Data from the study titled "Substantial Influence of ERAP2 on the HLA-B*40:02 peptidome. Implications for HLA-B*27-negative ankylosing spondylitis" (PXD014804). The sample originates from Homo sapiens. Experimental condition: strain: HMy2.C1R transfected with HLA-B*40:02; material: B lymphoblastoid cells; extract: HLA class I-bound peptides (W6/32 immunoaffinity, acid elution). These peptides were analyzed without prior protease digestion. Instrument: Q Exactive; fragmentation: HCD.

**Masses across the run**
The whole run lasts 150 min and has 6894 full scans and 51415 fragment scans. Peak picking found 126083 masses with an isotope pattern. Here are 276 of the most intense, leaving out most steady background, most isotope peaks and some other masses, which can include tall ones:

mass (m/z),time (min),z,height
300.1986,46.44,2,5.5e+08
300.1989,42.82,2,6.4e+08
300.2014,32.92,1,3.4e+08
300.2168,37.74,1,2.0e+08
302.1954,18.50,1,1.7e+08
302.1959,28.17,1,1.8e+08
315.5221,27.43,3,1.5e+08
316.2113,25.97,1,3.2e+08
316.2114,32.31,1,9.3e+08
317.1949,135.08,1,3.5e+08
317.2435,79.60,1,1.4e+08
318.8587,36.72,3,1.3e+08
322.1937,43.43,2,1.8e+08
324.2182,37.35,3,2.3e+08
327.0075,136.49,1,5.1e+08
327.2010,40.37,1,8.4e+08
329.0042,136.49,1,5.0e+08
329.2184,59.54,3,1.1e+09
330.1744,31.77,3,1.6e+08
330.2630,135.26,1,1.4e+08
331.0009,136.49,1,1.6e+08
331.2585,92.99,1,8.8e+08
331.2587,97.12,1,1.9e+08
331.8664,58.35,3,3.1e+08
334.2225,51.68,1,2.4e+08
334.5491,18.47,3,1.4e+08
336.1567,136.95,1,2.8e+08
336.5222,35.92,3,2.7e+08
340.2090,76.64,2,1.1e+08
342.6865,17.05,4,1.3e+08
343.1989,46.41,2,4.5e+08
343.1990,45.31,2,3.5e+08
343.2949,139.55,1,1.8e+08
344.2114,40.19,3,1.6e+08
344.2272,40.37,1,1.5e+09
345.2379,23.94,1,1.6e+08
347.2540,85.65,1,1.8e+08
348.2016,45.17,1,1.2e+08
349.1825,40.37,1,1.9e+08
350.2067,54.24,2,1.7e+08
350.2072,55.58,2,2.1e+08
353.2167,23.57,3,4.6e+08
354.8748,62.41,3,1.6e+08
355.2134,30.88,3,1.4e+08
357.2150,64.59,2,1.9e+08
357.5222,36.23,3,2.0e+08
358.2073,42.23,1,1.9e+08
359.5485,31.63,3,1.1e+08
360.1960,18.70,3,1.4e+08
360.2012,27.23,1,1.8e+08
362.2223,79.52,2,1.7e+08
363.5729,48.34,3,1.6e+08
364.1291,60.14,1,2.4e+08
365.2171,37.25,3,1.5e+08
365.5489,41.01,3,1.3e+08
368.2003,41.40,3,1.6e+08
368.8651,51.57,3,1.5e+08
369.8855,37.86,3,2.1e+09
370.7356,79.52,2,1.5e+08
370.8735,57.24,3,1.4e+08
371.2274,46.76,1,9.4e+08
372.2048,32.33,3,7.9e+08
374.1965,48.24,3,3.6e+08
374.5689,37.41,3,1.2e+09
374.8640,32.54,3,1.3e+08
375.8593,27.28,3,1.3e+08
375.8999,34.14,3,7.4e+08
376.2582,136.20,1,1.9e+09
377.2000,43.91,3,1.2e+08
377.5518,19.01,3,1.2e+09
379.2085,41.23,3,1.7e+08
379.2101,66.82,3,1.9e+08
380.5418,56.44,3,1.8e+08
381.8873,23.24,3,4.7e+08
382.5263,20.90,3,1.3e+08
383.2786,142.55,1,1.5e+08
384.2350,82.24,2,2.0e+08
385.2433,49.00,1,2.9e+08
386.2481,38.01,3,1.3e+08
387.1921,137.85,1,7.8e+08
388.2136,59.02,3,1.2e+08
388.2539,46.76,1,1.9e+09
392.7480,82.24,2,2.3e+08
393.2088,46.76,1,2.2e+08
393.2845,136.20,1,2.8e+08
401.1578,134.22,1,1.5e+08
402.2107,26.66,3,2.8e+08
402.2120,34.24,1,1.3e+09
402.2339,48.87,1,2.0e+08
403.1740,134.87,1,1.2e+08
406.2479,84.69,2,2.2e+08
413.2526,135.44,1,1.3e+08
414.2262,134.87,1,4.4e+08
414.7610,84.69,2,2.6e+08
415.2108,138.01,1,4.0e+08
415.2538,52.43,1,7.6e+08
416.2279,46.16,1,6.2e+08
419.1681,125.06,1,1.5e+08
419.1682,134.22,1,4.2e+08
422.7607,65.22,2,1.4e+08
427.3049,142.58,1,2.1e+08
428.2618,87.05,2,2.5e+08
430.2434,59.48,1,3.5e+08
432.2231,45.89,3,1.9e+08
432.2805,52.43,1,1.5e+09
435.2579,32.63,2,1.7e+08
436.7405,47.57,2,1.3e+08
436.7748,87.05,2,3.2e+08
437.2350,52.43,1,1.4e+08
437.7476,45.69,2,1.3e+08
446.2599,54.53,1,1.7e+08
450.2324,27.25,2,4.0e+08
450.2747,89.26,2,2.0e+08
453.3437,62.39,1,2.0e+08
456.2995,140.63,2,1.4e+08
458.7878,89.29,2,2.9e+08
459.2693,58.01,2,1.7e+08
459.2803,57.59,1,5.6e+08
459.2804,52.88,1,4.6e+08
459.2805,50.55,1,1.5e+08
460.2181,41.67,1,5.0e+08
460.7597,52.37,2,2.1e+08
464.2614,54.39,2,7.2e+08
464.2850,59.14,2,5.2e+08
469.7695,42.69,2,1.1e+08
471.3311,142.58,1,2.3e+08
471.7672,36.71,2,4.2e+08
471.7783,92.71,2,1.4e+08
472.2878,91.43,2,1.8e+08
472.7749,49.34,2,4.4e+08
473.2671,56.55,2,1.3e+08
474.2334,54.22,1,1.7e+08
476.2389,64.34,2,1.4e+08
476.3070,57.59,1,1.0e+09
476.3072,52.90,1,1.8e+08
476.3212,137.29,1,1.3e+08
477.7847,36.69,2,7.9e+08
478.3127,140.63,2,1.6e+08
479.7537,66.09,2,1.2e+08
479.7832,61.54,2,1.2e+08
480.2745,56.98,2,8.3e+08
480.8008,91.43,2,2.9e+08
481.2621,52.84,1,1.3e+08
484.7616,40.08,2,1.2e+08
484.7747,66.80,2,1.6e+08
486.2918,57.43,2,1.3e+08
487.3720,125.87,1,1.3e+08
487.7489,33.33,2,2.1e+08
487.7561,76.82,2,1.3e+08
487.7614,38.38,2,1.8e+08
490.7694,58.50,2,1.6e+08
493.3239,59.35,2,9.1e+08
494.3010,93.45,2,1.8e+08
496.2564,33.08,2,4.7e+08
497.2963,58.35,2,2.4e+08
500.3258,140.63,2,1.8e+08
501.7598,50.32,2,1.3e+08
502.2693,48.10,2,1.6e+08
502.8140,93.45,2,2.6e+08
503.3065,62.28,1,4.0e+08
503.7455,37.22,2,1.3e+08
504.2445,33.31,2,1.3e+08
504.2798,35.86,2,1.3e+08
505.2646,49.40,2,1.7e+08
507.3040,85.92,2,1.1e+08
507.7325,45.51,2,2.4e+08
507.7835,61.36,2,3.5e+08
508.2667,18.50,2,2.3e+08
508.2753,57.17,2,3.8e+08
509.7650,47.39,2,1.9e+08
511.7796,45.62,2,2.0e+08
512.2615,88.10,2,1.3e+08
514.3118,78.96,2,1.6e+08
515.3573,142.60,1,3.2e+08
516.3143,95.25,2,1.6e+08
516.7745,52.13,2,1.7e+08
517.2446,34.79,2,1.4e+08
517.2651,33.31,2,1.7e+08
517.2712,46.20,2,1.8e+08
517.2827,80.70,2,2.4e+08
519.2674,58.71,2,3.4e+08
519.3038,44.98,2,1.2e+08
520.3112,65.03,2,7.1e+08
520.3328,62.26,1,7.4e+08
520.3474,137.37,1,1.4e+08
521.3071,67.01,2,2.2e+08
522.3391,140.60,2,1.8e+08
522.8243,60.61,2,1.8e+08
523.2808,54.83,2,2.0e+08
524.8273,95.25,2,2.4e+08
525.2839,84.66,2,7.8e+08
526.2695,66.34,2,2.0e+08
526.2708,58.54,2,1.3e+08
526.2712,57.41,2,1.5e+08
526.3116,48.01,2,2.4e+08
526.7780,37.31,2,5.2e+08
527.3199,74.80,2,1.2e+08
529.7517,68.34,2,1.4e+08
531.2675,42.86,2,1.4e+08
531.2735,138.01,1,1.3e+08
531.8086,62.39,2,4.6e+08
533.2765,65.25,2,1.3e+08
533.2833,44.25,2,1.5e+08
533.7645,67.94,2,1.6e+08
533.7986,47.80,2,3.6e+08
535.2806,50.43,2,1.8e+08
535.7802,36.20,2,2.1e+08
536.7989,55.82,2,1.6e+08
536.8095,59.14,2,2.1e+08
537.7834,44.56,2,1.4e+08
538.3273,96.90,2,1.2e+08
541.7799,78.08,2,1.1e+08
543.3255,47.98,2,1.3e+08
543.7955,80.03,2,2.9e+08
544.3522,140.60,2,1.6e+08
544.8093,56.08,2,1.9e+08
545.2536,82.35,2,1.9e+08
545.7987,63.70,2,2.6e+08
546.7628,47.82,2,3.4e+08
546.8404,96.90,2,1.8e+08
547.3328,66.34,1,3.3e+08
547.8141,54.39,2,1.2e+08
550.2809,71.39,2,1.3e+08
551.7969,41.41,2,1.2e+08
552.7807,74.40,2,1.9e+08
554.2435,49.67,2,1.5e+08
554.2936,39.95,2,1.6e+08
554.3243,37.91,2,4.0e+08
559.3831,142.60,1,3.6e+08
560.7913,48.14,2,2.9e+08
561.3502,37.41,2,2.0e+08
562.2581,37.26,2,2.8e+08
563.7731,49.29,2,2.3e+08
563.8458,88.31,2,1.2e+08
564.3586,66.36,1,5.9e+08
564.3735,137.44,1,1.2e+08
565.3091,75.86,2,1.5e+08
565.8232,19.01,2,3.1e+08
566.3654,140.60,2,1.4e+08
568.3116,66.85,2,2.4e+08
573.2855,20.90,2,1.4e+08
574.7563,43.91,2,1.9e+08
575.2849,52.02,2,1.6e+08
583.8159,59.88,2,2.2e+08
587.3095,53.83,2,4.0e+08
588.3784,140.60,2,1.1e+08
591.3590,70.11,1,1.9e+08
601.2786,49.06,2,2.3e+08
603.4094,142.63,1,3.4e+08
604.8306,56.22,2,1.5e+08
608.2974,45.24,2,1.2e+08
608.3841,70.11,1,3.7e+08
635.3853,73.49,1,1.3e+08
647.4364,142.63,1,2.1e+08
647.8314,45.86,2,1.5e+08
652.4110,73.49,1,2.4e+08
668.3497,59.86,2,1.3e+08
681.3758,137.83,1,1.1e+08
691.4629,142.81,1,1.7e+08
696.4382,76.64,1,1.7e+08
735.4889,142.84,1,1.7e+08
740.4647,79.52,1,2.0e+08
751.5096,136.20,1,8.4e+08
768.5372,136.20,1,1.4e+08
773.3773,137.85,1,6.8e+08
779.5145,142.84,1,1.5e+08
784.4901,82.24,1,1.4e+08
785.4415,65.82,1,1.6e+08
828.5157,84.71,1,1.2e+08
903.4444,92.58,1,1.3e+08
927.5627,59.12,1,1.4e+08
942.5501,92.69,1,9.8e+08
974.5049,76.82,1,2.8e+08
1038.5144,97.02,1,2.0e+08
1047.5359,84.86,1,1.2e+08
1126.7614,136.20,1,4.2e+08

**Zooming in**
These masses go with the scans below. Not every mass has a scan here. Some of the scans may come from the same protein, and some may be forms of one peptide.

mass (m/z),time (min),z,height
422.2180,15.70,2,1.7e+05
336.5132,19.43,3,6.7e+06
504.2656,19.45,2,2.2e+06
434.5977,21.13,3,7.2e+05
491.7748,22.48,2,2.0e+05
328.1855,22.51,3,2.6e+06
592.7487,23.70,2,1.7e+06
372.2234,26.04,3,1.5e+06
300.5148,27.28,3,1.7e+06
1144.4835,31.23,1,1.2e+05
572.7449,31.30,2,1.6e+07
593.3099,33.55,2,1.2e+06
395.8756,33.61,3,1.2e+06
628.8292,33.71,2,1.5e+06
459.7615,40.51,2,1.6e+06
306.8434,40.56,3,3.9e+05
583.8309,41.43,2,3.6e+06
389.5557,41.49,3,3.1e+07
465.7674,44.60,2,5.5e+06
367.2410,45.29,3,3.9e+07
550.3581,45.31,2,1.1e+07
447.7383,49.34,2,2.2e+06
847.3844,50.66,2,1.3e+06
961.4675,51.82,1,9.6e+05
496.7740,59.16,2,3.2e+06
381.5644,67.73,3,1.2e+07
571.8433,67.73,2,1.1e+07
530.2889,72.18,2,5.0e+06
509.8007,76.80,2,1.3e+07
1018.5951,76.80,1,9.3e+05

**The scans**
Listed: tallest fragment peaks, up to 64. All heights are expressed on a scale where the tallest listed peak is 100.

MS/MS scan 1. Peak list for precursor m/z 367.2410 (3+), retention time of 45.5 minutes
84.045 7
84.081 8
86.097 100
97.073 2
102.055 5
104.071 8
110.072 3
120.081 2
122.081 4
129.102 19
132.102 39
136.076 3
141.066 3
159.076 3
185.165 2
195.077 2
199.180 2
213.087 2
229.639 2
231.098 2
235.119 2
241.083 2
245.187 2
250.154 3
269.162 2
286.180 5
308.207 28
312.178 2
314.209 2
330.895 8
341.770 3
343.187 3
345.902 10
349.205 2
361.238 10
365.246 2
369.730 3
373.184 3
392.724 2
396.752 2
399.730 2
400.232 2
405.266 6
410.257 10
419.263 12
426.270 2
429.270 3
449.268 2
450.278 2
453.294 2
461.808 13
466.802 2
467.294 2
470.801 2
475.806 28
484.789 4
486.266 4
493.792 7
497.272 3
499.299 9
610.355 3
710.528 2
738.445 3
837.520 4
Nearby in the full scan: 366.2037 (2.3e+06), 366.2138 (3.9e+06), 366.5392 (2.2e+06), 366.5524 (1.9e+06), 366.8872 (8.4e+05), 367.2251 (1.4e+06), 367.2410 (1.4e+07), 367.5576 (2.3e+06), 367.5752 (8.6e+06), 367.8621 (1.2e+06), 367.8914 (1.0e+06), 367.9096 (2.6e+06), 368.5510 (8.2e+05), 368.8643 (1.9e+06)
Best match: EEKKIKVIL
Probability correct: 90%
Peak labels:
m/z 132.102: y(1)+
m/z 245.187: y(2)+
m/z 241.083: b(2)-H2O+
m/z 497.272: b(4)-H2O+
m/z 610.355: b(5)-H2O+
m/z 738.445: b(6)-H2O+
m/z 369.730: b(6)-H2O++
m/z 837.520: b(7)-H2O+
m/z 419.263: b(7)-H2O++
m/z 475.806: b(8)-H2O++
m/z 102.055: a(1)+
m/z 231.098: a(2)+
m/z 361.238: parent-H2O+++
m/z 84.045: immonium E-H2O
m/z 84.081: immonium K-NH3
m/z 86.097: immonium L/I

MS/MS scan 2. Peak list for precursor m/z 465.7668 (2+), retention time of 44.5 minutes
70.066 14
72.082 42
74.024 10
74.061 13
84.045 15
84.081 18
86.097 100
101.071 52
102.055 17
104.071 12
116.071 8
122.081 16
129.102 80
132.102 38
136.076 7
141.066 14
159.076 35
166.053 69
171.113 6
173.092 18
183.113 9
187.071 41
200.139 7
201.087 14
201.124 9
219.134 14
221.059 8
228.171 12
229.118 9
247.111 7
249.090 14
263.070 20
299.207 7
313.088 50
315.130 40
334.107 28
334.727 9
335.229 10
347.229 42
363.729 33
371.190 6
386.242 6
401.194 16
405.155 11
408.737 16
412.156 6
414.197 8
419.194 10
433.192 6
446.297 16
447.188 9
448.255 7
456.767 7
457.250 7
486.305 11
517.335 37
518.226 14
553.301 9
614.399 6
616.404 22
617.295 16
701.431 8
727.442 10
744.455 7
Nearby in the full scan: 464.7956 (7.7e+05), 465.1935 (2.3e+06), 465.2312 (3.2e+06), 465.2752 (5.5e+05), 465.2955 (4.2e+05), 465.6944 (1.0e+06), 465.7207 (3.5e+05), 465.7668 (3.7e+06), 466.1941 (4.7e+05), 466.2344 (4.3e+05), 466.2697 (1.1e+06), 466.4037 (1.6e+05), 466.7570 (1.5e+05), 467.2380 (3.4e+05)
Best match: GEQVAVKSL
Probability correct: 99%
Peak labels:
m/z 132.102: y(1)+
m/z 219.134: y(2)+
m/z 347.229: y(3)+
m/z 446.297: y(4)+
m/z 517.335: y(5)+
m/z 616.404: y(6)+
m/z 744.455: y(7)+
m/z 187.071: b(2)+
m/z 315.130: b(3)+
m/z 414.197: b(4)+
m/z 201.124: y(2)-H2O+
m/z 363.729: y(7)-H2O++
m/z 159.076: a(2)+
m/z 457.250: parent-NH3++
m/z 171.113: int VA
m/z 228.171: int VK
m/z 299.207: int AVK
m/z 386.242: int AVKS
m/z 72.082: immonium V
m/z 84.045: immonium E-H2O
m/z 84.081: immonium K-NH3
m/z 86.097: immonium L/I
m/z 101.071: immonium Q
m/z 102.055: immonium E

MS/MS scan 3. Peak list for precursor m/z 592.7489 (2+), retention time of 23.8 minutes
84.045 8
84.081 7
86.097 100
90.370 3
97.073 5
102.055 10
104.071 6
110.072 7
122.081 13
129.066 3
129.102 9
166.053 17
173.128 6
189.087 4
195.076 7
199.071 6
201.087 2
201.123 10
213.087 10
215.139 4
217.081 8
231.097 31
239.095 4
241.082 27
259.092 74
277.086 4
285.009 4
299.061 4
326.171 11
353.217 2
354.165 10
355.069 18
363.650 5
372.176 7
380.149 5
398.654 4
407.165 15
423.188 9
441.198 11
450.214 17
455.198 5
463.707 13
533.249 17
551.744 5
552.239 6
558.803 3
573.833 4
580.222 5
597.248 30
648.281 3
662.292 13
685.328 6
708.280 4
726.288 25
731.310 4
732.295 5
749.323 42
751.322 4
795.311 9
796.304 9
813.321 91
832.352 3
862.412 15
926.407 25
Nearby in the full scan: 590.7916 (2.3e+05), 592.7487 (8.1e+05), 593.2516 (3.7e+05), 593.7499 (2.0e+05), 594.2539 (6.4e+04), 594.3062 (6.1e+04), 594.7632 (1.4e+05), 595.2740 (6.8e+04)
Best match: not identified

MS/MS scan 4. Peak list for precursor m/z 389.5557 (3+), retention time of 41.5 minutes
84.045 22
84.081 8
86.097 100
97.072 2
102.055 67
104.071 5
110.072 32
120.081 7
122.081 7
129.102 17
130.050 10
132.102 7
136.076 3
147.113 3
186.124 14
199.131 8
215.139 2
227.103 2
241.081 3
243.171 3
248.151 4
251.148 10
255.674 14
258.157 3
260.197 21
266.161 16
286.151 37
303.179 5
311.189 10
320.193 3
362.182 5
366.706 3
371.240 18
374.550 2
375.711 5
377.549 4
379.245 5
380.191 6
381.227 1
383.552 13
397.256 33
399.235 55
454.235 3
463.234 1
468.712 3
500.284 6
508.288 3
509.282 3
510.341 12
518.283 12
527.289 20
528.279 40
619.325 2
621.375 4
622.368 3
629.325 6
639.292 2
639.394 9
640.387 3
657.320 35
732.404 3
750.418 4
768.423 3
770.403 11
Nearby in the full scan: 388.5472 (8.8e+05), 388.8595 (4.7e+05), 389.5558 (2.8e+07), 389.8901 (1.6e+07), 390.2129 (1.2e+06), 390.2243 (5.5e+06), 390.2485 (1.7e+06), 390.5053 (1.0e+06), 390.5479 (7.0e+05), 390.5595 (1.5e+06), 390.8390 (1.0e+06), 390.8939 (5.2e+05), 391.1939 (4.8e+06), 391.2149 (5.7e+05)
Best match: REIEELHKL
Probability correct: 99%
Peak labels:
m/z 132.102: y(1)+
m/z 260.197: y(2)+
m/z 397.256: y(3)+
m/z 199.131: y(3)++
m/z 510.341: y(4)+
m/z 255.674: y(4)++
m/z 320.193: y(5)++
m/z 768.423: y(6)+
m/z 286.151: b(2)+
m/z 399.235: b(3)+
m/z 528.279: b(4)+
m/z 657.320: b(5)+
m/z 770.403: b(6)+
m/z 454.235: b(7)++
m/z 518.283: b(8)++
m/z 243.171: y(2)-NH3+
m/z 379.245: y(3)-H2O+
m/z 621.375: y(5)-H2O+
m/z 311.189: y(5)-H2O++
m/z 750.418: y(6)-H2O+
m/z 375.711: y(6)-H2O++
m/z 381.227: b(3)-H2O+
m/z 509.282: b(8)-H2O++
m/z 258.157: a(2)+
m/z 371.240: a(3)+
m/z 500.284: a(4)+
m/z 629.325: a(5)+
m/z 383.552: parent-H2O+++
m/z 251.148: int LH
m/z 266.161: int HK
m/z 362.182: int ELH-H2O
m/z 380.191: int ELH
m/z 508.288: int ELHK
m/z 84.045: immonium E-H2O
m/z 84.081: immonium K-NH3
m/z 86.097: immonium L/I
m/z 102.055: immonium E
m/z 110.072: immonium H

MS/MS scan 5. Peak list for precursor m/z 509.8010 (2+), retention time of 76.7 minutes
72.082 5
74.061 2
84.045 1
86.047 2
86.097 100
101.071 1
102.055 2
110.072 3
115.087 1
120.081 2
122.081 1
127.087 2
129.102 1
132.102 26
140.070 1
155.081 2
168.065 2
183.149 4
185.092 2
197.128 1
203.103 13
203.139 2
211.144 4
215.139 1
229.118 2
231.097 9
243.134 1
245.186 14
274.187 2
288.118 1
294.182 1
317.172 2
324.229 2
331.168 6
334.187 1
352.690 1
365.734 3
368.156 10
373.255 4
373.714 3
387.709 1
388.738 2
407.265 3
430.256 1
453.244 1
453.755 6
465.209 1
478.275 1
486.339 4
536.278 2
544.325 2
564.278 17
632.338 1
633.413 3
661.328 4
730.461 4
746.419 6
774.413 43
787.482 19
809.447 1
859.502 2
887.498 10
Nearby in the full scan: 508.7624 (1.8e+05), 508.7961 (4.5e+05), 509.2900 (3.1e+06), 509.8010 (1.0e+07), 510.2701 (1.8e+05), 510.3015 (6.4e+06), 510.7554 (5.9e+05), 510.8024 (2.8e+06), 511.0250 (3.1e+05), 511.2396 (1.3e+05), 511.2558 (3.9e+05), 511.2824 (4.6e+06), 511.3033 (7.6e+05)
Best match: TEHPVPIIL
Probability correct: 99%
Peak labels:
m/z 132.102: y(1)+
m/z 245.186: y(2)+
m/z 231.097: b(2)+
m/z 368.156: b(3)+
m/z 465.209: b(4)+
m/z 564.278: b(5)+
m/z 661.328: b(6)+
m/z 331.168: b(6)++
m/z 774.413: b(7)+
m/z 387.709: b(7)++
m/z 887.498: b(8)+
m/z 74.061: a(1)+
m/z 203.103: a(2)+
m/z 746.419: a(7)+
m/z 859.502: a(8)+
m/z 183.149: int PI-CO
m/z 197.128: int PV
m/z 211.144: int PI
m/z 294.182: int PVP
m/z 324.229: int PII
m/z 334.187: int HPV
m/z 407.265: int PVPI
m/z 72.082: immonium V
m/z 84.045: immonium E-H2O
m/z 86.097: immonium L/I
m/z 102.055: immonium E
m/z 110.072: immonium H

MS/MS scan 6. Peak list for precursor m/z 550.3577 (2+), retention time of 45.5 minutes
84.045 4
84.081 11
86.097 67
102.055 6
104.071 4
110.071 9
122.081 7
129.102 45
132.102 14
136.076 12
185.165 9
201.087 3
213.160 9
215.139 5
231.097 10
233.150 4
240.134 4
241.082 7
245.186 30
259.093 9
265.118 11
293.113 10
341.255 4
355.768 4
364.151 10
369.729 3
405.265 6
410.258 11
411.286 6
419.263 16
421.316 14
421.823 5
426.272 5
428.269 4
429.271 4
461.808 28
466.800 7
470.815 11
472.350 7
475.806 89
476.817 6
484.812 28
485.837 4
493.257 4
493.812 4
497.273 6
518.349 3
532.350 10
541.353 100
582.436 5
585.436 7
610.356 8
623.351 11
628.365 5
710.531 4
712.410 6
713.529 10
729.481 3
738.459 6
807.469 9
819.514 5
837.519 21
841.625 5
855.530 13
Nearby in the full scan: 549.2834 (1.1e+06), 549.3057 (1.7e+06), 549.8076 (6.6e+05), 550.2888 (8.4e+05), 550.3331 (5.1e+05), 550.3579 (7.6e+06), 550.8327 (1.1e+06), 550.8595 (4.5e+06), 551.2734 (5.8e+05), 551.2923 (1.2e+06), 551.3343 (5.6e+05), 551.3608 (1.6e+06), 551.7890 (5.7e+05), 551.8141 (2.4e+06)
Best match: EEKKIKVIL
Probability correct: 99%
Peak labels:
m/z 132.102: y(1)+
m/z 245.186: y(2)+
m/z 472.350: y(4)+
m/z 585.436: y(5)+
m/z 713.529: y(6)+
m/z 841.625: y(7)+
m/z 421.316: y(7)++
m/z 485.837: y(8)++
m/z 259.093: b(2)+
m/z 628.365: b(5)+
m/z 855.530: b(7)+
m/z 428.269: b(7)++
m/z 484.812: b(8)++
m/z 241.082: b(2)-H2O+
m/z 497.273: b(4)-H2O+
m/z 610.356: b(5)-H2O+
m/z 738.459: b(6)-H2O+
m/z 369.729: b(6)-H2O++
m/z 837.519: b(7)-H2O+
m/z 419.263: b(7)-H2O++
m/z 475.806: b(8)-H2O++
m/z 102.055: a(1)+
m/z 231.097: a(2)+
m/z 541.353: parent-H2O++
m/z 185.165: int VI-CO
m/z 213.160: int VI
m/z 341.255: int IKV
m/z 84.045: immonium E-H2O
m/z 84.081: immonium K-NH3
m/z 86.097: immonium L/I

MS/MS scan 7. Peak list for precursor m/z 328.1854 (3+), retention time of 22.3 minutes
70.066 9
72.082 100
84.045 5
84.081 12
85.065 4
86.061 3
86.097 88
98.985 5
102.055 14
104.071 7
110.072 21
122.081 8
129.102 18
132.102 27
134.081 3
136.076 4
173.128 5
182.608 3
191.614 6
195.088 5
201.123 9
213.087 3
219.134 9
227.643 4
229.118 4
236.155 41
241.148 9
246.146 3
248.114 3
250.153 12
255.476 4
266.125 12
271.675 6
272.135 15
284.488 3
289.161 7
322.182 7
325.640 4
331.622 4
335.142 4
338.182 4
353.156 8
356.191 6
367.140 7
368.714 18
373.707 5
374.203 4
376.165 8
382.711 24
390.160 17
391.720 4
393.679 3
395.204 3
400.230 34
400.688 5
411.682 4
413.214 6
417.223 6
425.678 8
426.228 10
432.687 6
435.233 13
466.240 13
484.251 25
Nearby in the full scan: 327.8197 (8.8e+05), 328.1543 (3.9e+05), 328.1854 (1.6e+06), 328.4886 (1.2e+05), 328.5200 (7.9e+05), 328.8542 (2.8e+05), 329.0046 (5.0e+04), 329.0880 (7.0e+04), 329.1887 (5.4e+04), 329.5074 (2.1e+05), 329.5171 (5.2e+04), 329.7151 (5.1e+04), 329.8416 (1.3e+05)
Best match: RDKVAGHSL
Probability correct: 99%
Peak labels:
m/z 132.102: y(1)+
m/z 219.134: y(2)+
m/z 356.191: y(3)+
m/z 413.214: y(4)+
m/z 484.251: y(5)+
m/z 272.135: b(2)+
m/z 400.230: b(3)+
m/z 250.153: b(4)++
m/z 382.711: b(7)++
m/z 426.228: b(8)++
m/z 201.123: y(2)-H2O+
m/z 338.182: y(3)-H2O+
m/z 395.204: y(4)-H2O+
m/z 466.240: y(5)-H2O+
m/z 191.614: b(3)-H2O++
m/z 241.148: b(4)-H2O++
m/z 373.707: b(7)-H2O++
m/z 417.223: b(8)-H2O++
m/z 322.182: parent-H2O+++
m/z 195.088: int GH
m/z 266.125: int AGH
m/z 353.156: int AGHS
m/z 72.082: immonium V
m/z 84.081: immonium K-NH3
m/z 86.097: immonium L/I
m/z 110.072: immonium H

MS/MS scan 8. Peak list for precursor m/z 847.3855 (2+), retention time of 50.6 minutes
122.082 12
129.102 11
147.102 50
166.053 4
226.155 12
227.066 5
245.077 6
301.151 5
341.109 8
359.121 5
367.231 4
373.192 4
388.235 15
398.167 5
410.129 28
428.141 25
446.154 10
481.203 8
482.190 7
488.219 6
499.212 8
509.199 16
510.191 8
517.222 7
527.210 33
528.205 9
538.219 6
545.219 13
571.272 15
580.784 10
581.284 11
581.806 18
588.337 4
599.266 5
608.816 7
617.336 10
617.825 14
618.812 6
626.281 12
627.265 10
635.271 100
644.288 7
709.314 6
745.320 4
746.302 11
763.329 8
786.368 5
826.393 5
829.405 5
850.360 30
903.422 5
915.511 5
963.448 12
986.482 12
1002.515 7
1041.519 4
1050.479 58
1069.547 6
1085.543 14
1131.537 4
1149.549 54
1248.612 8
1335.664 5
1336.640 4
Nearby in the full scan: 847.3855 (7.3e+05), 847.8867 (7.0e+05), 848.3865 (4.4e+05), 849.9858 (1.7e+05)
Best match: EDNSVVSLSQPKM[Oxidation]DE
Probability correct: 99%
Peak labels:
m/z 410.129: y(3)+
m/z 538.219: y(4)+
m/z 635.271: y(5)+
m/z 763.329: y(6)+
m/z 850.360: y(7)+
m/z 963.448: y(8)+
m/z 1050.479: y(9)+
m/z 1149.549: y(10)+
m/z 1248.612: y(11)+
m/z 245.077: b(2)+
m/z 359.121: b(3)+
m/z 446.154: b(4)+
m/z 545.219: b(5)+
m/z 644.288: b(6)+
m/z 571.272: y(5)-CH4SO+
m/z 745.320: y(6)-H2O+
m/z 746.302: y(6)-NH3+
m/z 786.368: y(7)-CH4SO+
m/z 986.482: y(9)-CH4SO+
m/z 1085.543: y(10)-CH4SO+
m/z 1131.537: y(10)-H2O+
m/z 227.066: b(2)-H2O+
m/z 341.109: b(3)-H2O+
m/z 428.141: b(4)-H2O+
m/z 527.210: b(5)-H2O+
m/z 626.281: b(6)-H2O+
m/z 627.265: b(6)-NH3+
m/z 826.393: b(8)-H2O+
m/z 517.222: a(5)+
m/z 226.155: int PK
m/z 301.151: int NSV
m/z 373.192: int PKM[Oxidation]
m/z 488.219: int PKM[Oxidation]D

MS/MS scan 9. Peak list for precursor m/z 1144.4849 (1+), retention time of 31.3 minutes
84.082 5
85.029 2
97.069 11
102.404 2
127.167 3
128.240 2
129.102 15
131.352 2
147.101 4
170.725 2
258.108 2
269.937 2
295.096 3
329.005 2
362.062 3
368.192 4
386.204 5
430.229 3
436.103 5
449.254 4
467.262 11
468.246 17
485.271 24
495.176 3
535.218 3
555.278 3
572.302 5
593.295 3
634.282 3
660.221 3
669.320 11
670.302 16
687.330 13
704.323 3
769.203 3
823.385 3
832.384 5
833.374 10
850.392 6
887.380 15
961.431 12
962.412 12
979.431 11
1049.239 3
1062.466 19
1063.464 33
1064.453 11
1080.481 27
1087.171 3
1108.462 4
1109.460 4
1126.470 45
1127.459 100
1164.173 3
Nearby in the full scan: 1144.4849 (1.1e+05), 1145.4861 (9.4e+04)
Best match: QEKVSDYEM[Oxidation]
Probability correct: 99%
Peak labels:
m/z 295.096: y(2)+
m/z 660.221: y(5)+
m/z 887.380: y(7)+
m/z 258.108: b(2)+
m/z 386.204: b(3)+
m/z 485.271: b(4)+
m/z 572.302: b(5)+
m/z 687.330: b(6)+
m/z 850.392: b(7)+
m/z 979.431: b(8)+
m/z 823.385: y(7)-CH4SO+
m/z 467.262: b(4)-H2O+
m/z 468.246: b(4)-NH3+
m/z 555.278: b(5)-NH3+
m/z 669.320: b(6)-H2O+
m/z 670.302: b(6)-NH3+
m/z 832.384: b(7)-H2O+
m/z 833.374: b(7)-NH3+
m/z 961.431: b(8)-H2O+
m/z 962.412: b(8)-NH3+
m/z 1080.481: parent-CH4SO+
m/z 1126.470: parent-H2O+
m/z 1127.459: parent-NH3+
m/z 430.229: int KVSD
m/z 84.082: immonium K-NH3

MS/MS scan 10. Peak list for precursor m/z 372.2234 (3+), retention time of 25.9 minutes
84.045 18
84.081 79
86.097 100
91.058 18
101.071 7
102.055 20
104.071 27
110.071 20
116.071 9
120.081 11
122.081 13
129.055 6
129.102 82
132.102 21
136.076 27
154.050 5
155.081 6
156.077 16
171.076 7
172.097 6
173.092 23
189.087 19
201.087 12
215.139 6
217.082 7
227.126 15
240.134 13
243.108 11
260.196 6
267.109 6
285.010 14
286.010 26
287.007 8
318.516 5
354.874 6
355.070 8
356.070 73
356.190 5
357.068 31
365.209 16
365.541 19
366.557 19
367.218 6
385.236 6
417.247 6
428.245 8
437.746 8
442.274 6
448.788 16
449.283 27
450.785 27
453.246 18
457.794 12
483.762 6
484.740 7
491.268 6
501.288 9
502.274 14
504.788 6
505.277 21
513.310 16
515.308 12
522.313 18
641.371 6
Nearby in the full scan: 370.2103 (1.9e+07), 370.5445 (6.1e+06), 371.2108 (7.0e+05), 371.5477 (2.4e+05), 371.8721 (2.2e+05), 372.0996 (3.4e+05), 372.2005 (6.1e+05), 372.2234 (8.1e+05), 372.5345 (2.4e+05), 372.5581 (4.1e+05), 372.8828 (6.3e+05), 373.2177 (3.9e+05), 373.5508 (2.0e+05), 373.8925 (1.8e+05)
Best match: AEQEKLKRL
Probability correct: 45%
Peak labels:
m/z 132.102: y(1)+
m/z 457.794: y(7)++
m/z 522.313: y(8)++
m/z 201.087: b(2)+
m/z 448.788: y(7)-H2O++
m/z 449.283: y(7)-NH3++
m/z 513.310: y(8)-H2O++
m/z 173.092: a(2)+
m/z 84.045: immonium E-H2O
m/z 84.081: immonium K-NH3
m/z 86.097: immonium L/I
m/z 101.071: immonium Q
m/z 102.055: immonium E

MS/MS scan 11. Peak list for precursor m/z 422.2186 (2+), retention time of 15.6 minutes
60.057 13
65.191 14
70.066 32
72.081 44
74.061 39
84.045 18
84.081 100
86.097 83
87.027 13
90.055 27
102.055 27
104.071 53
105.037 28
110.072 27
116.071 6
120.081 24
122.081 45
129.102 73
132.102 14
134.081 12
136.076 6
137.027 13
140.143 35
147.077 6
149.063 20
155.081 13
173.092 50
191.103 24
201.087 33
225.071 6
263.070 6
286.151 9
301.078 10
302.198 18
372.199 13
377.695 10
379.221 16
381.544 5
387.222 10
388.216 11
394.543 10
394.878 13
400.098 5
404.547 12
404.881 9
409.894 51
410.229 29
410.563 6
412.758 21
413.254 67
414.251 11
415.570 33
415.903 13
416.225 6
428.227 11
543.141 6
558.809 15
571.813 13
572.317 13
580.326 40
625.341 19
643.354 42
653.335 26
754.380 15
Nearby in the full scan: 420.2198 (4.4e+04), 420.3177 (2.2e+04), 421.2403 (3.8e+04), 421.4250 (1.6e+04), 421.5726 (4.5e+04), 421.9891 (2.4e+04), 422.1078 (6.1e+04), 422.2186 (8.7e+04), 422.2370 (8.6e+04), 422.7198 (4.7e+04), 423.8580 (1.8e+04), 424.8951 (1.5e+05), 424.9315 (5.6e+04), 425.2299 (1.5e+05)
Best match: AEARPGATA
Probability correct: 98%
Peak labels:
m/z 90.055: y(1)+
m/z 191.103: y(2)+
m/z 572.317: y(6)+
m/z 643.354: y(7)+
m/z 201.087: b(2)+
m/z 428.227: b(4)+
m/z 653.335: b(7)+
m/z 754.380: b(8)+
m/z 377.695: b(8)++
m/z 625.341: y(7)-H2O+
m/z 173.092: a(2)+
m/z 70.066: immonium P
m/z 74.061: immonium T
m/z 84.045: immonium E-H2O
m/z 102.055: immonium E

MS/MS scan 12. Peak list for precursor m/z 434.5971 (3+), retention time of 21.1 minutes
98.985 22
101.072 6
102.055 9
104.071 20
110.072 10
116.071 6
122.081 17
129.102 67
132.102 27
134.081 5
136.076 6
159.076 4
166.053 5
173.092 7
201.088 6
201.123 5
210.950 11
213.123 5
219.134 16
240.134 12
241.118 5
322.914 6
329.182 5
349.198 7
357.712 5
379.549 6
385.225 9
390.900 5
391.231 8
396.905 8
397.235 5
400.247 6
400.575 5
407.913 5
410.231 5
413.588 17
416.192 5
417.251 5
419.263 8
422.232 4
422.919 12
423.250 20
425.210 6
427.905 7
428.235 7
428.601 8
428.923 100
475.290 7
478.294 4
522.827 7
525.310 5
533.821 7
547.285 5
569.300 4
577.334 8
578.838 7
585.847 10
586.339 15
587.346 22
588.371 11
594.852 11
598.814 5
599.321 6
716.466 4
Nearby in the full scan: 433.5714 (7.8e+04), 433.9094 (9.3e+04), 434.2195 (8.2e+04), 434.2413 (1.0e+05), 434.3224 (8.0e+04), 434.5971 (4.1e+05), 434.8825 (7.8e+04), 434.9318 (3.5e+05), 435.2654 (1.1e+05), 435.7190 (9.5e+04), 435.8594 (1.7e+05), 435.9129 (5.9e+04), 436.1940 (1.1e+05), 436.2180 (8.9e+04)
Best match: KEKAEKLKQSL
Probability correct: 99%
Peak labels:
m/z 132.102: y(1)+
m/z 219.134: y(2)+
m/z 475.290: y(4)+
m/z 588.371: y(5)+
m/z 716.466: y(6)+
m/z 522.827: y(9)++
m/z 587.346: y(10)++
m/z 357.712: b(6)++
m/z 585.847: b(10)++
m/z 201.123: y(2)-H2O+
m/z 329.182: y(3)-H2O+
m/z 578.838: y(10)-NH3++
m/z 240.134: b(2)-H2O+
m/z 241.118: b(2)-NH3+
m/z 569.300: b(5)-NH3+
m/z 349.198: b(6)-NH3++
m/z 533.821: b(9)-NH3++
m/z 577.334: b(10)-NH3++
m/z 428.923: parent-NH3+++
m/z 173.092: int AE-CO
m/z 201.088: int AE
m/z 101.072: immonium Q
m/z 102.055: immonium E

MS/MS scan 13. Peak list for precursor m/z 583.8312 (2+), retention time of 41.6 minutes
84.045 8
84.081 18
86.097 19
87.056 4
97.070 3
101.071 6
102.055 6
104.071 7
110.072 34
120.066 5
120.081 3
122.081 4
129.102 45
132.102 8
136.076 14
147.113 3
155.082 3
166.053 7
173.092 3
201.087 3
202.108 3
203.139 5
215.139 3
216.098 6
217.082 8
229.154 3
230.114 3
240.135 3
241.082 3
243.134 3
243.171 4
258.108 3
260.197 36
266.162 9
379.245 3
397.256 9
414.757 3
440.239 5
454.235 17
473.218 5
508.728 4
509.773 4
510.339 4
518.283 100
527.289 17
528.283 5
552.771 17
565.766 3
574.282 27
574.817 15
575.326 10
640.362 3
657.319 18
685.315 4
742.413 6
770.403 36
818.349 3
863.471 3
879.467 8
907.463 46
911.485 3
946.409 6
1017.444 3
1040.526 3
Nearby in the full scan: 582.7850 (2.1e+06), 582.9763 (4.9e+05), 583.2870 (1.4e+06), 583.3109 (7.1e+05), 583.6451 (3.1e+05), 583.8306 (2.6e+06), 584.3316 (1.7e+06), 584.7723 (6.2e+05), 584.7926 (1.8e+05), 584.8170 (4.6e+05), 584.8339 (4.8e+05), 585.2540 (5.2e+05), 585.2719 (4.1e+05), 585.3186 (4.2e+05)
Same neutral mass as scan 4, in a different charge state and at about the same time. The peaks in common include that scan's b(5)+, b(6)+, b(7)++, b(8)++, y(1)+, y(2)+, y(3)+ and y(4)+.
Best match: REIEELHKL
Probability correct: 99%
Peak labels:
m/z 132.102: y(1)+
m/z 260.197: y(2)+
m/z 397.256: y(3)+
m/z 510.339: y(4)+
m/z 528.283: b(4)+
m/z 657.319: b(5)+
m/z 770.403: b(6)+
m/z 907.463: b(7)+
m/z 454.235: b(7)++
m/z 518.283: b(8)++
m/z 243.171: y(2)-NH3+
m/z 379.245: y(3)-H2O+
m/z 509.773: b(8)-NH3++
m/z 742.413: a(6)+
m/z 879.467: a(7)+
m/z 215.139: int EI-CO
m/z 243.134: int EI
m/z 266.162: int HK
m/z 84.045: immonium E-H2O
m/z 84.081: immonium K-NH3
m/z 86.097: immonium L/I
m/z 102.055: immonium E
m/z 110.072: immonium H

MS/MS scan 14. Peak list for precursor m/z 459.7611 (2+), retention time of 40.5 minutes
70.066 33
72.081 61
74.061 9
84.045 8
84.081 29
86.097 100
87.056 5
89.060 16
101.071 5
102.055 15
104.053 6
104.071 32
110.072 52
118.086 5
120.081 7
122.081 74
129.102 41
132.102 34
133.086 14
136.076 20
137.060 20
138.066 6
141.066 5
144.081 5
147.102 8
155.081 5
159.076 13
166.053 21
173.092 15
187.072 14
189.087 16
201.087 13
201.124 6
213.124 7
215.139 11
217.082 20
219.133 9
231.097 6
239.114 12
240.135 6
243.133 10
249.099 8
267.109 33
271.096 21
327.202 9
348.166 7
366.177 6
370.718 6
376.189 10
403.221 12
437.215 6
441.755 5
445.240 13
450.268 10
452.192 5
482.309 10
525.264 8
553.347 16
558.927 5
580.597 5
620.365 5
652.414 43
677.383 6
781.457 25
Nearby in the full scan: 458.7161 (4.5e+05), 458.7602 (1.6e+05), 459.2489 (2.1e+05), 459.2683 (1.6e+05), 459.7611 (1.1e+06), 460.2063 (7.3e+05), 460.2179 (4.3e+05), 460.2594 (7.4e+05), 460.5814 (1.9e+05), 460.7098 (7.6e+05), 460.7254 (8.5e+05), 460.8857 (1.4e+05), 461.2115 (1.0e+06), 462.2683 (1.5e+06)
Best match: HEVAPPRL
Probability correct: 99%
Peak labels:
m/z 132.102: y(1)+
m/z 482.309: y(4)+
m/z 553.347: y(5)+
m/z 652.414: y(6)+
m/z 781.457: y(7)+
m/z 267.109: b(2)+
m/z 366.177: b(3)+
m/z 437.215: b(4)+
m/z 249.099: b(2)-H2O+
m/z 348.166: b(3)-H2O+
m/z 239.114: a(2)+
m/z 70.066: immonium P
m/z 72.081: immonium V
m/z 84.045: immonium E-H2O
m/z 86.097: immonium L/I
m/z 102.055: immonium E
m/z 110.072: immonium H

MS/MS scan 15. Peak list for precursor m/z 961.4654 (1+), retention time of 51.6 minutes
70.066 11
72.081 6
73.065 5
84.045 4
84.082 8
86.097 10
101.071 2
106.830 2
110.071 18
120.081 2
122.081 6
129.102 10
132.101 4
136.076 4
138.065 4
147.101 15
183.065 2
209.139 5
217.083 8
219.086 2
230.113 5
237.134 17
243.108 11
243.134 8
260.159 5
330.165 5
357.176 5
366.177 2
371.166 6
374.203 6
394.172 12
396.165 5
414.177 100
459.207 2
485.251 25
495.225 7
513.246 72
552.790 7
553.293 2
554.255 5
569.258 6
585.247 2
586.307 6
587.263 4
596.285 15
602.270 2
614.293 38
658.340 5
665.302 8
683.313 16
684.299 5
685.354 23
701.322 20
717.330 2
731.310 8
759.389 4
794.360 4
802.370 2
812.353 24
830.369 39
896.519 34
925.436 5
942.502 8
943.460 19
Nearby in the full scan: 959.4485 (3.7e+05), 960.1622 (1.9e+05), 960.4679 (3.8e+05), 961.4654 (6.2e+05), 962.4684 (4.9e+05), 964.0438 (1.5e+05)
Best match: FEHVTSEI
Probability correct: 99%
Peak labels:
m/z 132.101: y(1)+
m/z 685.354: y(6)+
m/z 414.177: b(3)+
m/z 513.246: b(4)+
m/z 614.293: b(5)+
m/z 701.322: b(6)+
m/z 830.369: b(7)+
m/z 243.134: y(2)-H2O+
m/z 596.285: b(5)-H2O+
m/z 683.313: b(6)-H2O+
m/z 812.353: b(7)-H2O+
m/z 485.251: a(4)+
m/z 802.370: a(7)+
m/z 943.460: parent-H2O+
m/z 209.139: int HV-CO
m/z 237.134: int HV
m/z 366.177: int EHV
m/z 72.081: immonium V
m/z 84.045: immonium E-H2O
m/z 86.097: immonium L/I
m/z 110.071: immonium H
m/z 120.081: immonium F
Likely co-fragmented peptide: SEIEGANQL (1+, m/z 960.47): b(2)+ 217.083, y(2)+ 260.159, b(3)+ 330.165, y(3)+ 374.203, b(4)+ 459.207, b(6)+ 587.263

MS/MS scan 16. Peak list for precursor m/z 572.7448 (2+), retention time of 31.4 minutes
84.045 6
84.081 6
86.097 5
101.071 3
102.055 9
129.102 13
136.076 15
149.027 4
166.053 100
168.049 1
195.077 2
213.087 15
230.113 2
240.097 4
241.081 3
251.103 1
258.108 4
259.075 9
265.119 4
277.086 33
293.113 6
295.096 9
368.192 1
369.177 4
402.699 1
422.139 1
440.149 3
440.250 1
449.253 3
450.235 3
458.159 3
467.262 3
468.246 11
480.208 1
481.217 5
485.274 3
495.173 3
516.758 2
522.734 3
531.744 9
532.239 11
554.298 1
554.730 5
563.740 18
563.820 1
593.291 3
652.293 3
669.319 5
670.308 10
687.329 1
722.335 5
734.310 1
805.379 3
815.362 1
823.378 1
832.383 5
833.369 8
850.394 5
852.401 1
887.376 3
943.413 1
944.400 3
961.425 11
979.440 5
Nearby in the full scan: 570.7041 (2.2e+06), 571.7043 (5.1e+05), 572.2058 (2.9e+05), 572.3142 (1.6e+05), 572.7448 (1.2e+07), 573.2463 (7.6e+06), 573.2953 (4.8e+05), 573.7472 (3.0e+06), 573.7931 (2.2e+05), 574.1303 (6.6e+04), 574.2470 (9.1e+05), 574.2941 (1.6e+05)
Same neutral mass as scan 9, in a different charge state and at about the same time. The peaks in common include scan 9's b(2)+, b(4)+, b(6)+, b(7)+, b(8)+, y(2)+ and y(7)+.
Best match: QEKVSDYEM[Oxidation]
Probability correct: 99%
Peak labels:
m/z 166.053: y(1)+
m/z 295.096: y(2)+
m/z 458.159: y(3)+
m/z 887.376: y(7)+
m/z 258.108: b(2)+
m/z 485.274: b(4)+
m/z 687.329: b(6)+
m/z 850.394: b(7)+
m/z 979.440: b(8)+
m/z 277.086: y(2)-H2O+
m/z 440.149: y(3)-H2O+
m/z 823.378: y(7)-CH4SO+
m/z 240.097: b(2)-H2O+
m/z 241.081: b(2)-NH3+
m/z 368.192: b(3)-H2O+
m/z 369.177: b(3)-NH3+
m/z 467.262: b(4)-H2O+
m/z 468.246: b(4)-NH3+
m/z 554.298: b(5)-H2O+
m/z 669.319: b(6)-H2O+
m/z 670.308: b(6)-NH3+
m/z 832.383: b(7)-H2O+
m/z 833.369: b(7)-NH3+
m/z 961.425: b(8)-H2O+
m/z 481.217: b(8)-H2O++
m/z 101.071: a(1)+
m/z 230.113: a(2)+
m/z 563.740: parent-H2O++
m/z 265.119: int YE-CO
m/z 293.113: int YE
m/z 495.173: int SDYE
m/z 84.045: immonium E-H2O
m/z 84.081: immonium K-NH3
m/z 102.055: immonium E
m/z 136.076: immonium Y

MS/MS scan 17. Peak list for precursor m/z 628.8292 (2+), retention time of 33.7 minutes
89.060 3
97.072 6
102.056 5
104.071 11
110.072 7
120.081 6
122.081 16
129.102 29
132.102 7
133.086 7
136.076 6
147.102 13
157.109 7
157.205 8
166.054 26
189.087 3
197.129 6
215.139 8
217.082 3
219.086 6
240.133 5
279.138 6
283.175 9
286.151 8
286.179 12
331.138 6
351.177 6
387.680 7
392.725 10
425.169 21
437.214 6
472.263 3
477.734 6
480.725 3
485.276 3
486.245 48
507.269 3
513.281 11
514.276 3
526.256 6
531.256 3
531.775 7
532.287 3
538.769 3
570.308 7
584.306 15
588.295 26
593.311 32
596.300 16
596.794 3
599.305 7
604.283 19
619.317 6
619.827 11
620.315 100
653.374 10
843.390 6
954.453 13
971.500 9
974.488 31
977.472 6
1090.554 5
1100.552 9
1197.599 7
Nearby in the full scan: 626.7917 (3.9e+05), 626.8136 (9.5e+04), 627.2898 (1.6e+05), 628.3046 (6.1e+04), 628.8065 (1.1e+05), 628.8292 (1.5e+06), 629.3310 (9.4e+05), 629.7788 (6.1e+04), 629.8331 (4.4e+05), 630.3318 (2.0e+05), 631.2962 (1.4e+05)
Best match: REFGNPNRPVA
Probability correct: 99%
Peak labels:
m/z 286.179: y(3)+
m/z 653.374: y(6)+
m/z 1100.552: y(10)+
m/z 286.151: b(2)+
m/z 604.283: b(5)+
m/z 351.177: b(6)++
m/z 971.500: b(8)+
m/z 486.245: b(8)++
m/z 584.306: b(10)++
m/z 954.453: b(8)-NH3+
m/z 477.734: b(8)-NH3++
m/z 526.256: b(9)-NH3++
m/z 619.827: parent-H2O++
m/z 620.315: parent-NH3++
m/z 102.056: immonium E
m/z 120.081: immonium F

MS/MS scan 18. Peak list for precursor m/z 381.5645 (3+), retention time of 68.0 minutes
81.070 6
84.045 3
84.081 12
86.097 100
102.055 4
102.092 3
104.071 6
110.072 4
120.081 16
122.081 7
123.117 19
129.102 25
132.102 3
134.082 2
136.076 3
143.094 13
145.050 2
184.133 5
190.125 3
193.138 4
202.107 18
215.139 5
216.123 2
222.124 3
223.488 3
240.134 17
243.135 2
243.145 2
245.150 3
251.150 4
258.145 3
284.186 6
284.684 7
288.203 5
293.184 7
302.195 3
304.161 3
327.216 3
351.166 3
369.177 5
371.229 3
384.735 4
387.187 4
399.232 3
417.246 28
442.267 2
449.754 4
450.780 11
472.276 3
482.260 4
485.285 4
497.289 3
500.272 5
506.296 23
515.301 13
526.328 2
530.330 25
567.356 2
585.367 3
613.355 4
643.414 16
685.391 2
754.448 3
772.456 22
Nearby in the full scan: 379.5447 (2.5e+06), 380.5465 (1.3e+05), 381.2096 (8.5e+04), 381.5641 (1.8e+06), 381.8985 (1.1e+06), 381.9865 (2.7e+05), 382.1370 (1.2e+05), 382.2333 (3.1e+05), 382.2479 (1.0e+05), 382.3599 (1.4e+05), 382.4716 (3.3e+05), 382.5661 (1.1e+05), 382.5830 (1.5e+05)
Best match: IEKELLERL
Probability correct: 98%
Peak labels:
m/z 132.102: y(1)+
m/z 288.203: y(2)+
m/z 417.246: y(3)+
m/z 530.330: y(4)+
m/z 643.414: y(5)+
m/z 772.456: y(6)+
m/z 450.780: y(7)++
m/z 515.301: y(8)++
m/z 243.135: b(2)+
m/z 371.229: b(3)+
m/z 500.272: b(4)+
m/z 613.355: b(5)+
m/z 506.296: b(8)++
m/z 399.232: y(3)-H2O+
m/z 754.448: y(6)-H2O+
m/z 442.267: y(7)-NH3++
m/z 482.260: b(4)-H2O+
m/z 497.289: b(8)-H2O++
m/z 215.139: a(2)+
m/z 472.276: a(4)+
m/z 240.134: int EK-H2O
m/z 258.145: int EK
m/z 369.177: int EKE-H2O
m/z 387.187: int EKE
m/z 84.045: immonium E-H2O
m/z 84.081: immonium K-NH3
m/z 86.097: immonium L/I
m/z 102.055: immonium E

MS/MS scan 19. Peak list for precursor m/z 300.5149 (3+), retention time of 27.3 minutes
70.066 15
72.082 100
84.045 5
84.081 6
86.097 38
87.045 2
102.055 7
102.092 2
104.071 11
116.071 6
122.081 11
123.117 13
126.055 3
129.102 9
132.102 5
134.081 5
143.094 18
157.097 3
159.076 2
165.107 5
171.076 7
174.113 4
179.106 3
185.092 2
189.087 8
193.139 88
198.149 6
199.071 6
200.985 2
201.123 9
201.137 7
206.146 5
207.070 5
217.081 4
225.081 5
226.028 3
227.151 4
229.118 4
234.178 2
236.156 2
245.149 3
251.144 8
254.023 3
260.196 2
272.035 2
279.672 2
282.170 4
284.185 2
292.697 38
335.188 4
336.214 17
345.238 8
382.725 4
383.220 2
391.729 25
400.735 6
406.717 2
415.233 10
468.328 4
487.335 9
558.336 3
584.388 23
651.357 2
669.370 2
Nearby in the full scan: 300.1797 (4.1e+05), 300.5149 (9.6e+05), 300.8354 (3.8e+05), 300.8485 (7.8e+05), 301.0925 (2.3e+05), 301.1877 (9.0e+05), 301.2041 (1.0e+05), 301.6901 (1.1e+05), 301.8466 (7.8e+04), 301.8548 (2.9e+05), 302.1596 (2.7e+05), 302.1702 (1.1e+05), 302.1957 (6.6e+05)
Best match: VESPARKL
Probability correct: 99%
Peak labels:
m/z 132.102: y(1)+
m/z 260.196: y(2)+
m/z 487.335: y(4)+
m/z 584.388: y(5)+
m/z 292.697: y(5)++
m/z 336.214: y(6)++
m/z 400.735: y(7)++
m/z 229.118: b(2)+
m/z 284.185: y(5)-NH3++
m/z 391.729: y(7)-H2O++
m/z 201.123: a(2)+
m/z 157.097: int SP-CO
m/z 185.092: int SP
m/z 189.087: int ES-CO
m/z 199.071: int ES-H2O
m/z 217.081: int ES
m/z 70.066: immonium P
m/z 72.082: immonium V
m/z 84.045: immonium E-H2O
m/z 84.081: immonium K-NH3
m/z 86.097: immonium L/I
m/z 102.055: immonium E

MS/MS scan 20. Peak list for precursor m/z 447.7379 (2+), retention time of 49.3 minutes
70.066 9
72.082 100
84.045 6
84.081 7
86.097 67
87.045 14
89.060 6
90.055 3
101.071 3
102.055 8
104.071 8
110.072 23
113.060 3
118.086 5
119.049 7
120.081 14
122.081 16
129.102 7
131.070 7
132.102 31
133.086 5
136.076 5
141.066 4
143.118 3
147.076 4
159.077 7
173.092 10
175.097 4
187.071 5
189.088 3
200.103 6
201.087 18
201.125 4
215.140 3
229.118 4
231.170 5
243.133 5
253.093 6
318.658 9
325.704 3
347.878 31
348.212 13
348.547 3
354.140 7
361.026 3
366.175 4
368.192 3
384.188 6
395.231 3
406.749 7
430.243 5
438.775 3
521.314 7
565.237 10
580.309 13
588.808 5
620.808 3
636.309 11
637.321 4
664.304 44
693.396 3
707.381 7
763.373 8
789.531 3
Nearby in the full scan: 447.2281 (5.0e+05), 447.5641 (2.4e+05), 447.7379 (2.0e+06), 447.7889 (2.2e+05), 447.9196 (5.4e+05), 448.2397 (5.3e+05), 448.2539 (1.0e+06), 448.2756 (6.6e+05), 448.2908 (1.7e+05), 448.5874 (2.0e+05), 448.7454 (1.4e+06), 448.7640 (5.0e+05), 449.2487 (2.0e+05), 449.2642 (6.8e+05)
Best match: SEHPNVVL
Probability correct: 85%
Peak labels:
m/z 132.102: y(1)+
m/z 231.170: y(2)+
m/z 354.140: b(3)+
m/z 565.237: b(5)+
m/z 664.304: b(6)+
m/z 763.373: b(7)+
m/z 189.088: a(2)+
m/z 636.309: a(6)+
m/z 70.066: immonium P
m/z 72.082: immonium V
m/z 84.045: immonium E-H2O
m/z 86.097: immonium L/I
m/z 102.055: immonium E
m/z 110.072: immonium H

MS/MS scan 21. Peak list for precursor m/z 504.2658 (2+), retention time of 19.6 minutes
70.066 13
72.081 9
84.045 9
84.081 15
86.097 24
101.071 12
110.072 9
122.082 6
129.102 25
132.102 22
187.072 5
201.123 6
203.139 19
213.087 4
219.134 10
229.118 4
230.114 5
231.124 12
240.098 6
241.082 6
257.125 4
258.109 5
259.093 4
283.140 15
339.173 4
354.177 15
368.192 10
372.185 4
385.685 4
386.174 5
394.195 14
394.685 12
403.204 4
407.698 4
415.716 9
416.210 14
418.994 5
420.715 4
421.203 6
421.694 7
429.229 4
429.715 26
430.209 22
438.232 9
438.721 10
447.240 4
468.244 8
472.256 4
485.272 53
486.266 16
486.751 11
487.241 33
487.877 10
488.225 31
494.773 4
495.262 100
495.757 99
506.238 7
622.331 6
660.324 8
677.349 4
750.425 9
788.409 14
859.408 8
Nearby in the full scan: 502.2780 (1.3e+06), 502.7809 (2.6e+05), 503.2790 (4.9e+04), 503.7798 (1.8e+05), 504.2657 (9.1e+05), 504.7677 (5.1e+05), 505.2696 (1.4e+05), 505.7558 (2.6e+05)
Best match: QEKHPGQAL
Probability correct: 99%
Peak labels:
m/z 132.102: y(1)+
m/z 203.139: y(2)+
m/z 485.272: y(5)+
m/z 622.331: y(6)+
m/z 750.425: y(7)+
m/z 258.109: b(2)+
m/z 339.173: b(6)++
m/z 403.204: b(7)++
m/z 438.721: b(8)++
m/z 468.244: y(5)-NH3+
m/z 240.098: b(2)-H2O+
m/z 241.082: b(2)-NH3+
m/z 368.192: b(3)-H2O+
m/z 506.238: b(4)-NH3+
m/z 394.195: b(7)-H2O++
m/z 394.685: b(7)-NH3++
m/z 859.408: b(8)-NH3+
m/z 429.715: b(8)-H2O++
m/z 430.209: b(8)-NH3++
m/z 101.071: a(1)+
m/z 230.114: a(2)+
m/z 495.262: parent-H2O++
m/z 495.757: parent-NH3++
m/z 257.125: int GQA
m/z 283.140: int PGQ
m/z 354.177: int PGQA
m/z 70.066: immonium P
m/z 84.045: immonium E-H2O
m/z 84.081: immonium K-NH3
m/z 86.097: immonium L/I
m/z 110.072: immonium H

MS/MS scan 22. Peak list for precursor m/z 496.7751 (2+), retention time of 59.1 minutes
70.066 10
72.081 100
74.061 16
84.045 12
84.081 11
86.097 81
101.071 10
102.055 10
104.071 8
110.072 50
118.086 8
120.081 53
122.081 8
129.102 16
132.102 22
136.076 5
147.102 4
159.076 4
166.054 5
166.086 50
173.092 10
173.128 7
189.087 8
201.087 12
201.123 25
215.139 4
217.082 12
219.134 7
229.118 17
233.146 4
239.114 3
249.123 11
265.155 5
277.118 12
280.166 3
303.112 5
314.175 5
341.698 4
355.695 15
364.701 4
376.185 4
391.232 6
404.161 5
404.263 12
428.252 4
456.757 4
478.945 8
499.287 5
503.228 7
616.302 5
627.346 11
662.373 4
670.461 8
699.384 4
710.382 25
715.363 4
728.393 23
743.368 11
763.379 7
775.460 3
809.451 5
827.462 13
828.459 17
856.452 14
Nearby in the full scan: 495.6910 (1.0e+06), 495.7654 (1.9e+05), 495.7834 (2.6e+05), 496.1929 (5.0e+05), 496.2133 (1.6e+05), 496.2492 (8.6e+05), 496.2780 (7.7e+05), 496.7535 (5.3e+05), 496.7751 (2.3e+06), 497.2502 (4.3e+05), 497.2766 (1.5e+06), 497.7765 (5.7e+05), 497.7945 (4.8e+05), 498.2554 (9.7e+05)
Best match: KEGIAQTVF
Probability correct: 99%
Peak labels:
m/z 166.086: y(1)+
m/z 265.155: y(2)+
m/z 428.252: b(4)+
m/z 499.287: b(5)+
m/z 627.346: b(6)+
m/z 314.175: b(6)++
m/z 728.393: b(7)+
m/z 364.701: b(7)++
m/z 827.462: b(8)+
m/z 710.382: b(7)-H2O+
m/z 355.695: b(7)-H2O++
m/z 809.451: b(8)-H2O+
m/z 173.128: int TV-CO
m/z 201.123: int TV
m/z 72.081: immonium V
m/z 74.061: immonium T
m/z 84.045: immonium E-H2O
m/z 84.081: immonium K-NH3
m/z 86.097: immonium L/I
m/z 101.071: immonium Q
m/z 102.055: immonium E
m/z 120.081: immonium F

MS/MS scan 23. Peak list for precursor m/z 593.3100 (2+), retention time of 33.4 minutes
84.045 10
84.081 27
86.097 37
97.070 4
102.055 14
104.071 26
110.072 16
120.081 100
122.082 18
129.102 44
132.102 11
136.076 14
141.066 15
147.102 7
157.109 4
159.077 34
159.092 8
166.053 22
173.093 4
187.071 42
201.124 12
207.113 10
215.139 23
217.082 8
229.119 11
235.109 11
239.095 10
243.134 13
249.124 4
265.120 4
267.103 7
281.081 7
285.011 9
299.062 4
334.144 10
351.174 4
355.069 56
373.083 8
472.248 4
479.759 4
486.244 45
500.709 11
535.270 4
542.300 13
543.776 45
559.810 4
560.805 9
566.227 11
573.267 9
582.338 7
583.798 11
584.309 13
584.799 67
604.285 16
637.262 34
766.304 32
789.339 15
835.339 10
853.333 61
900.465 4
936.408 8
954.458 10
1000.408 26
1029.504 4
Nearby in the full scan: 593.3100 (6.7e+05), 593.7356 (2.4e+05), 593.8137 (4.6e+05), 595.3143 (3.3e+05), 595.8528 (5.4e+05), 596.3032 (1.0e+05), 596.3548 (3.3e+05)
Relative to scan 17, this peptide measures about 71.04 Da lighter. The peaks in common include that scan's b(5)+, b(6)++ and b(8)++. Shifted by that mass: that scan's y(3)+ to 215.139 (y(2)+ here), y(6)+ to 582.338 (y(5)+ here), y(10)+ to 1029.504 (y(9)+ here).
Best match: REFGNPNRPV
Probability correct: 98%
Peak labels:
m/z 215.139: y(2)+
m/z 582.338: y(5)+
m/z 900.465: y(8)+
m/z 1029.504: y(9)+
m/z 604.285: b(5)+
m/z 351.174: b(6)++
m/z 486.244: b(8)++
m/z 954.458: b(8)-NH3+
m/z 584.309: parent-H2O++
m/z 584.799: parent-NH3++
m/z 84.045: immonium E-H2O
m/z 102.055: immonium E
m/z 120.081: immonium F
Likely co-fragmented peptide: GEFSEAREDM[Oxidation] (2+, m/z 593.74): y(1)+ 166.053, b(2)+ 187.071, y(2)+ 281.081, y(4)+ 566.227, y(5)+ 637.262, y(6)+ 766.304, y(7)+ 853.333, y(8)+ 1000.408

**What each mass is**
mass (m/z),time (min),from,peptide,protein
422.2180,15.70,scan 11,AEARPGATA,RUNDC1
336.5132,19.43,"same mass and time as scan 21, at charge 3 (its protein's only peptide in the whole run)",QEKHPGQAL,TGS1 (rests on one peptide)
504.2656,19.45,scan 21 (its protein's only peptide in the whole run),QEKHPGQAL,TGS1 (rests on one peptide)
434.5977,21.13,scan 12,KEKAEKLKQSL,RPL38
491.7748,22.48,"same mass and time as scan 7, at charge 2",RDKVAGHSL,ELAVL1
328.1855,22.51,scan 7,RDKVAGHSL,ELAVL1
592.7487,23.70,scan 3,unknown,-
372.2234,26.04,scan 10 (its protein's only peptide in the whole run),AEQEKLKRL (only a guess),"TP53BP2, if the peptide is right (rests on one peptide)"
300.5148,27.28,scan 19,VESPARKL,RUNDC1
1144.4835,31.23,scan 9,QEKVSDYEM[Oxidation],PCNA
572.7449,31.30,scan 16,QEKVSDYEM[Oxidation],PCNA
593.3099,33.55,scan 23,REFGNPNRPV,TSR3
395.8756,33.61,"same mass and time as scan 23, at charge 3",REFGNPNRPV,TSR3
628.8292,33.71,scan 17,REFGNPNRPVA,TSR3
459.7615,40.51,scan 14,HEVAPPRL,TYK2
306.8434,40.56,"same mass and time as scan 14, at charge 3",HEVAPPRL,TYK2
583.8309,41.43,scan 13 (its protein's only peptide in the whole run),REIEELHKL,ORAI2 (rests on one peptide)
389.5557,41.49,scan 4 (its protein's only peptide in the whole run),REIEELHKL,ORAI2 (rests on one peptide)
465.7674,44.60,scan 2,GEQVAVKSL,JAK1
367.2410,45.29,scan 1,EEKKIKVIL,JAK1
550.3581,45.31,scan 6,EEKKIKVIL,JAK1
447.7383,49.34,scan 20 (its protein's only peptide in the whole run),SEHPNVVL,ZHX1 (rests on one peptide)
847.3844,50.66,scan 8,EDNSVVSLSQPKM[Oxidation]DE,VCP
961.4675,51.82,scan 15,FEHVTSEI,PSMD7
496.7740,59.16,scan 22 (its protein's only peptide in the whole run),KEGIAQTVF,GSS (rests on one peptide)
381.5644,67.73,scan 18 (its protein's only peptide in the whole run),IEKELLERL,MAK16 (rests on one peptide)
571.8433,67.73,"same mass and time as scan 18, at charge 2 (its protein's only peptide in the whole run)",IEKELLERL,MAK16 (rests on one peptide)
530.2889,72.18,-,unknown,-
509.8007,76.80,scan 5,TEHPVPIIL,LMTK2
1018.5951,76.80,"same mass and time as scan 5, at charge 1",TEHPVPIIL,LMTK2

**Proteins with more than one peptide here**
- Scans 1, 2 and 6: 2 peptides of Tyrosine-protein kinase JAK1 (JAK1, P23458). These scans cover residues 613-621 and 902-910 of its 1154 residues.
- Scans 11 and 19: 2 peptides of RUN domain-containing protein 1 (RUNDC1, Q96C34). These scans cover residues 47-55 and 489-496 of its 613 residues.
- Scans 17 and 23: 2 peptides of 18S rRNA aminocarboxypropyltransferase (TSR3, Q9UJK0). These scans cover residues 243-253 of its 312 residues.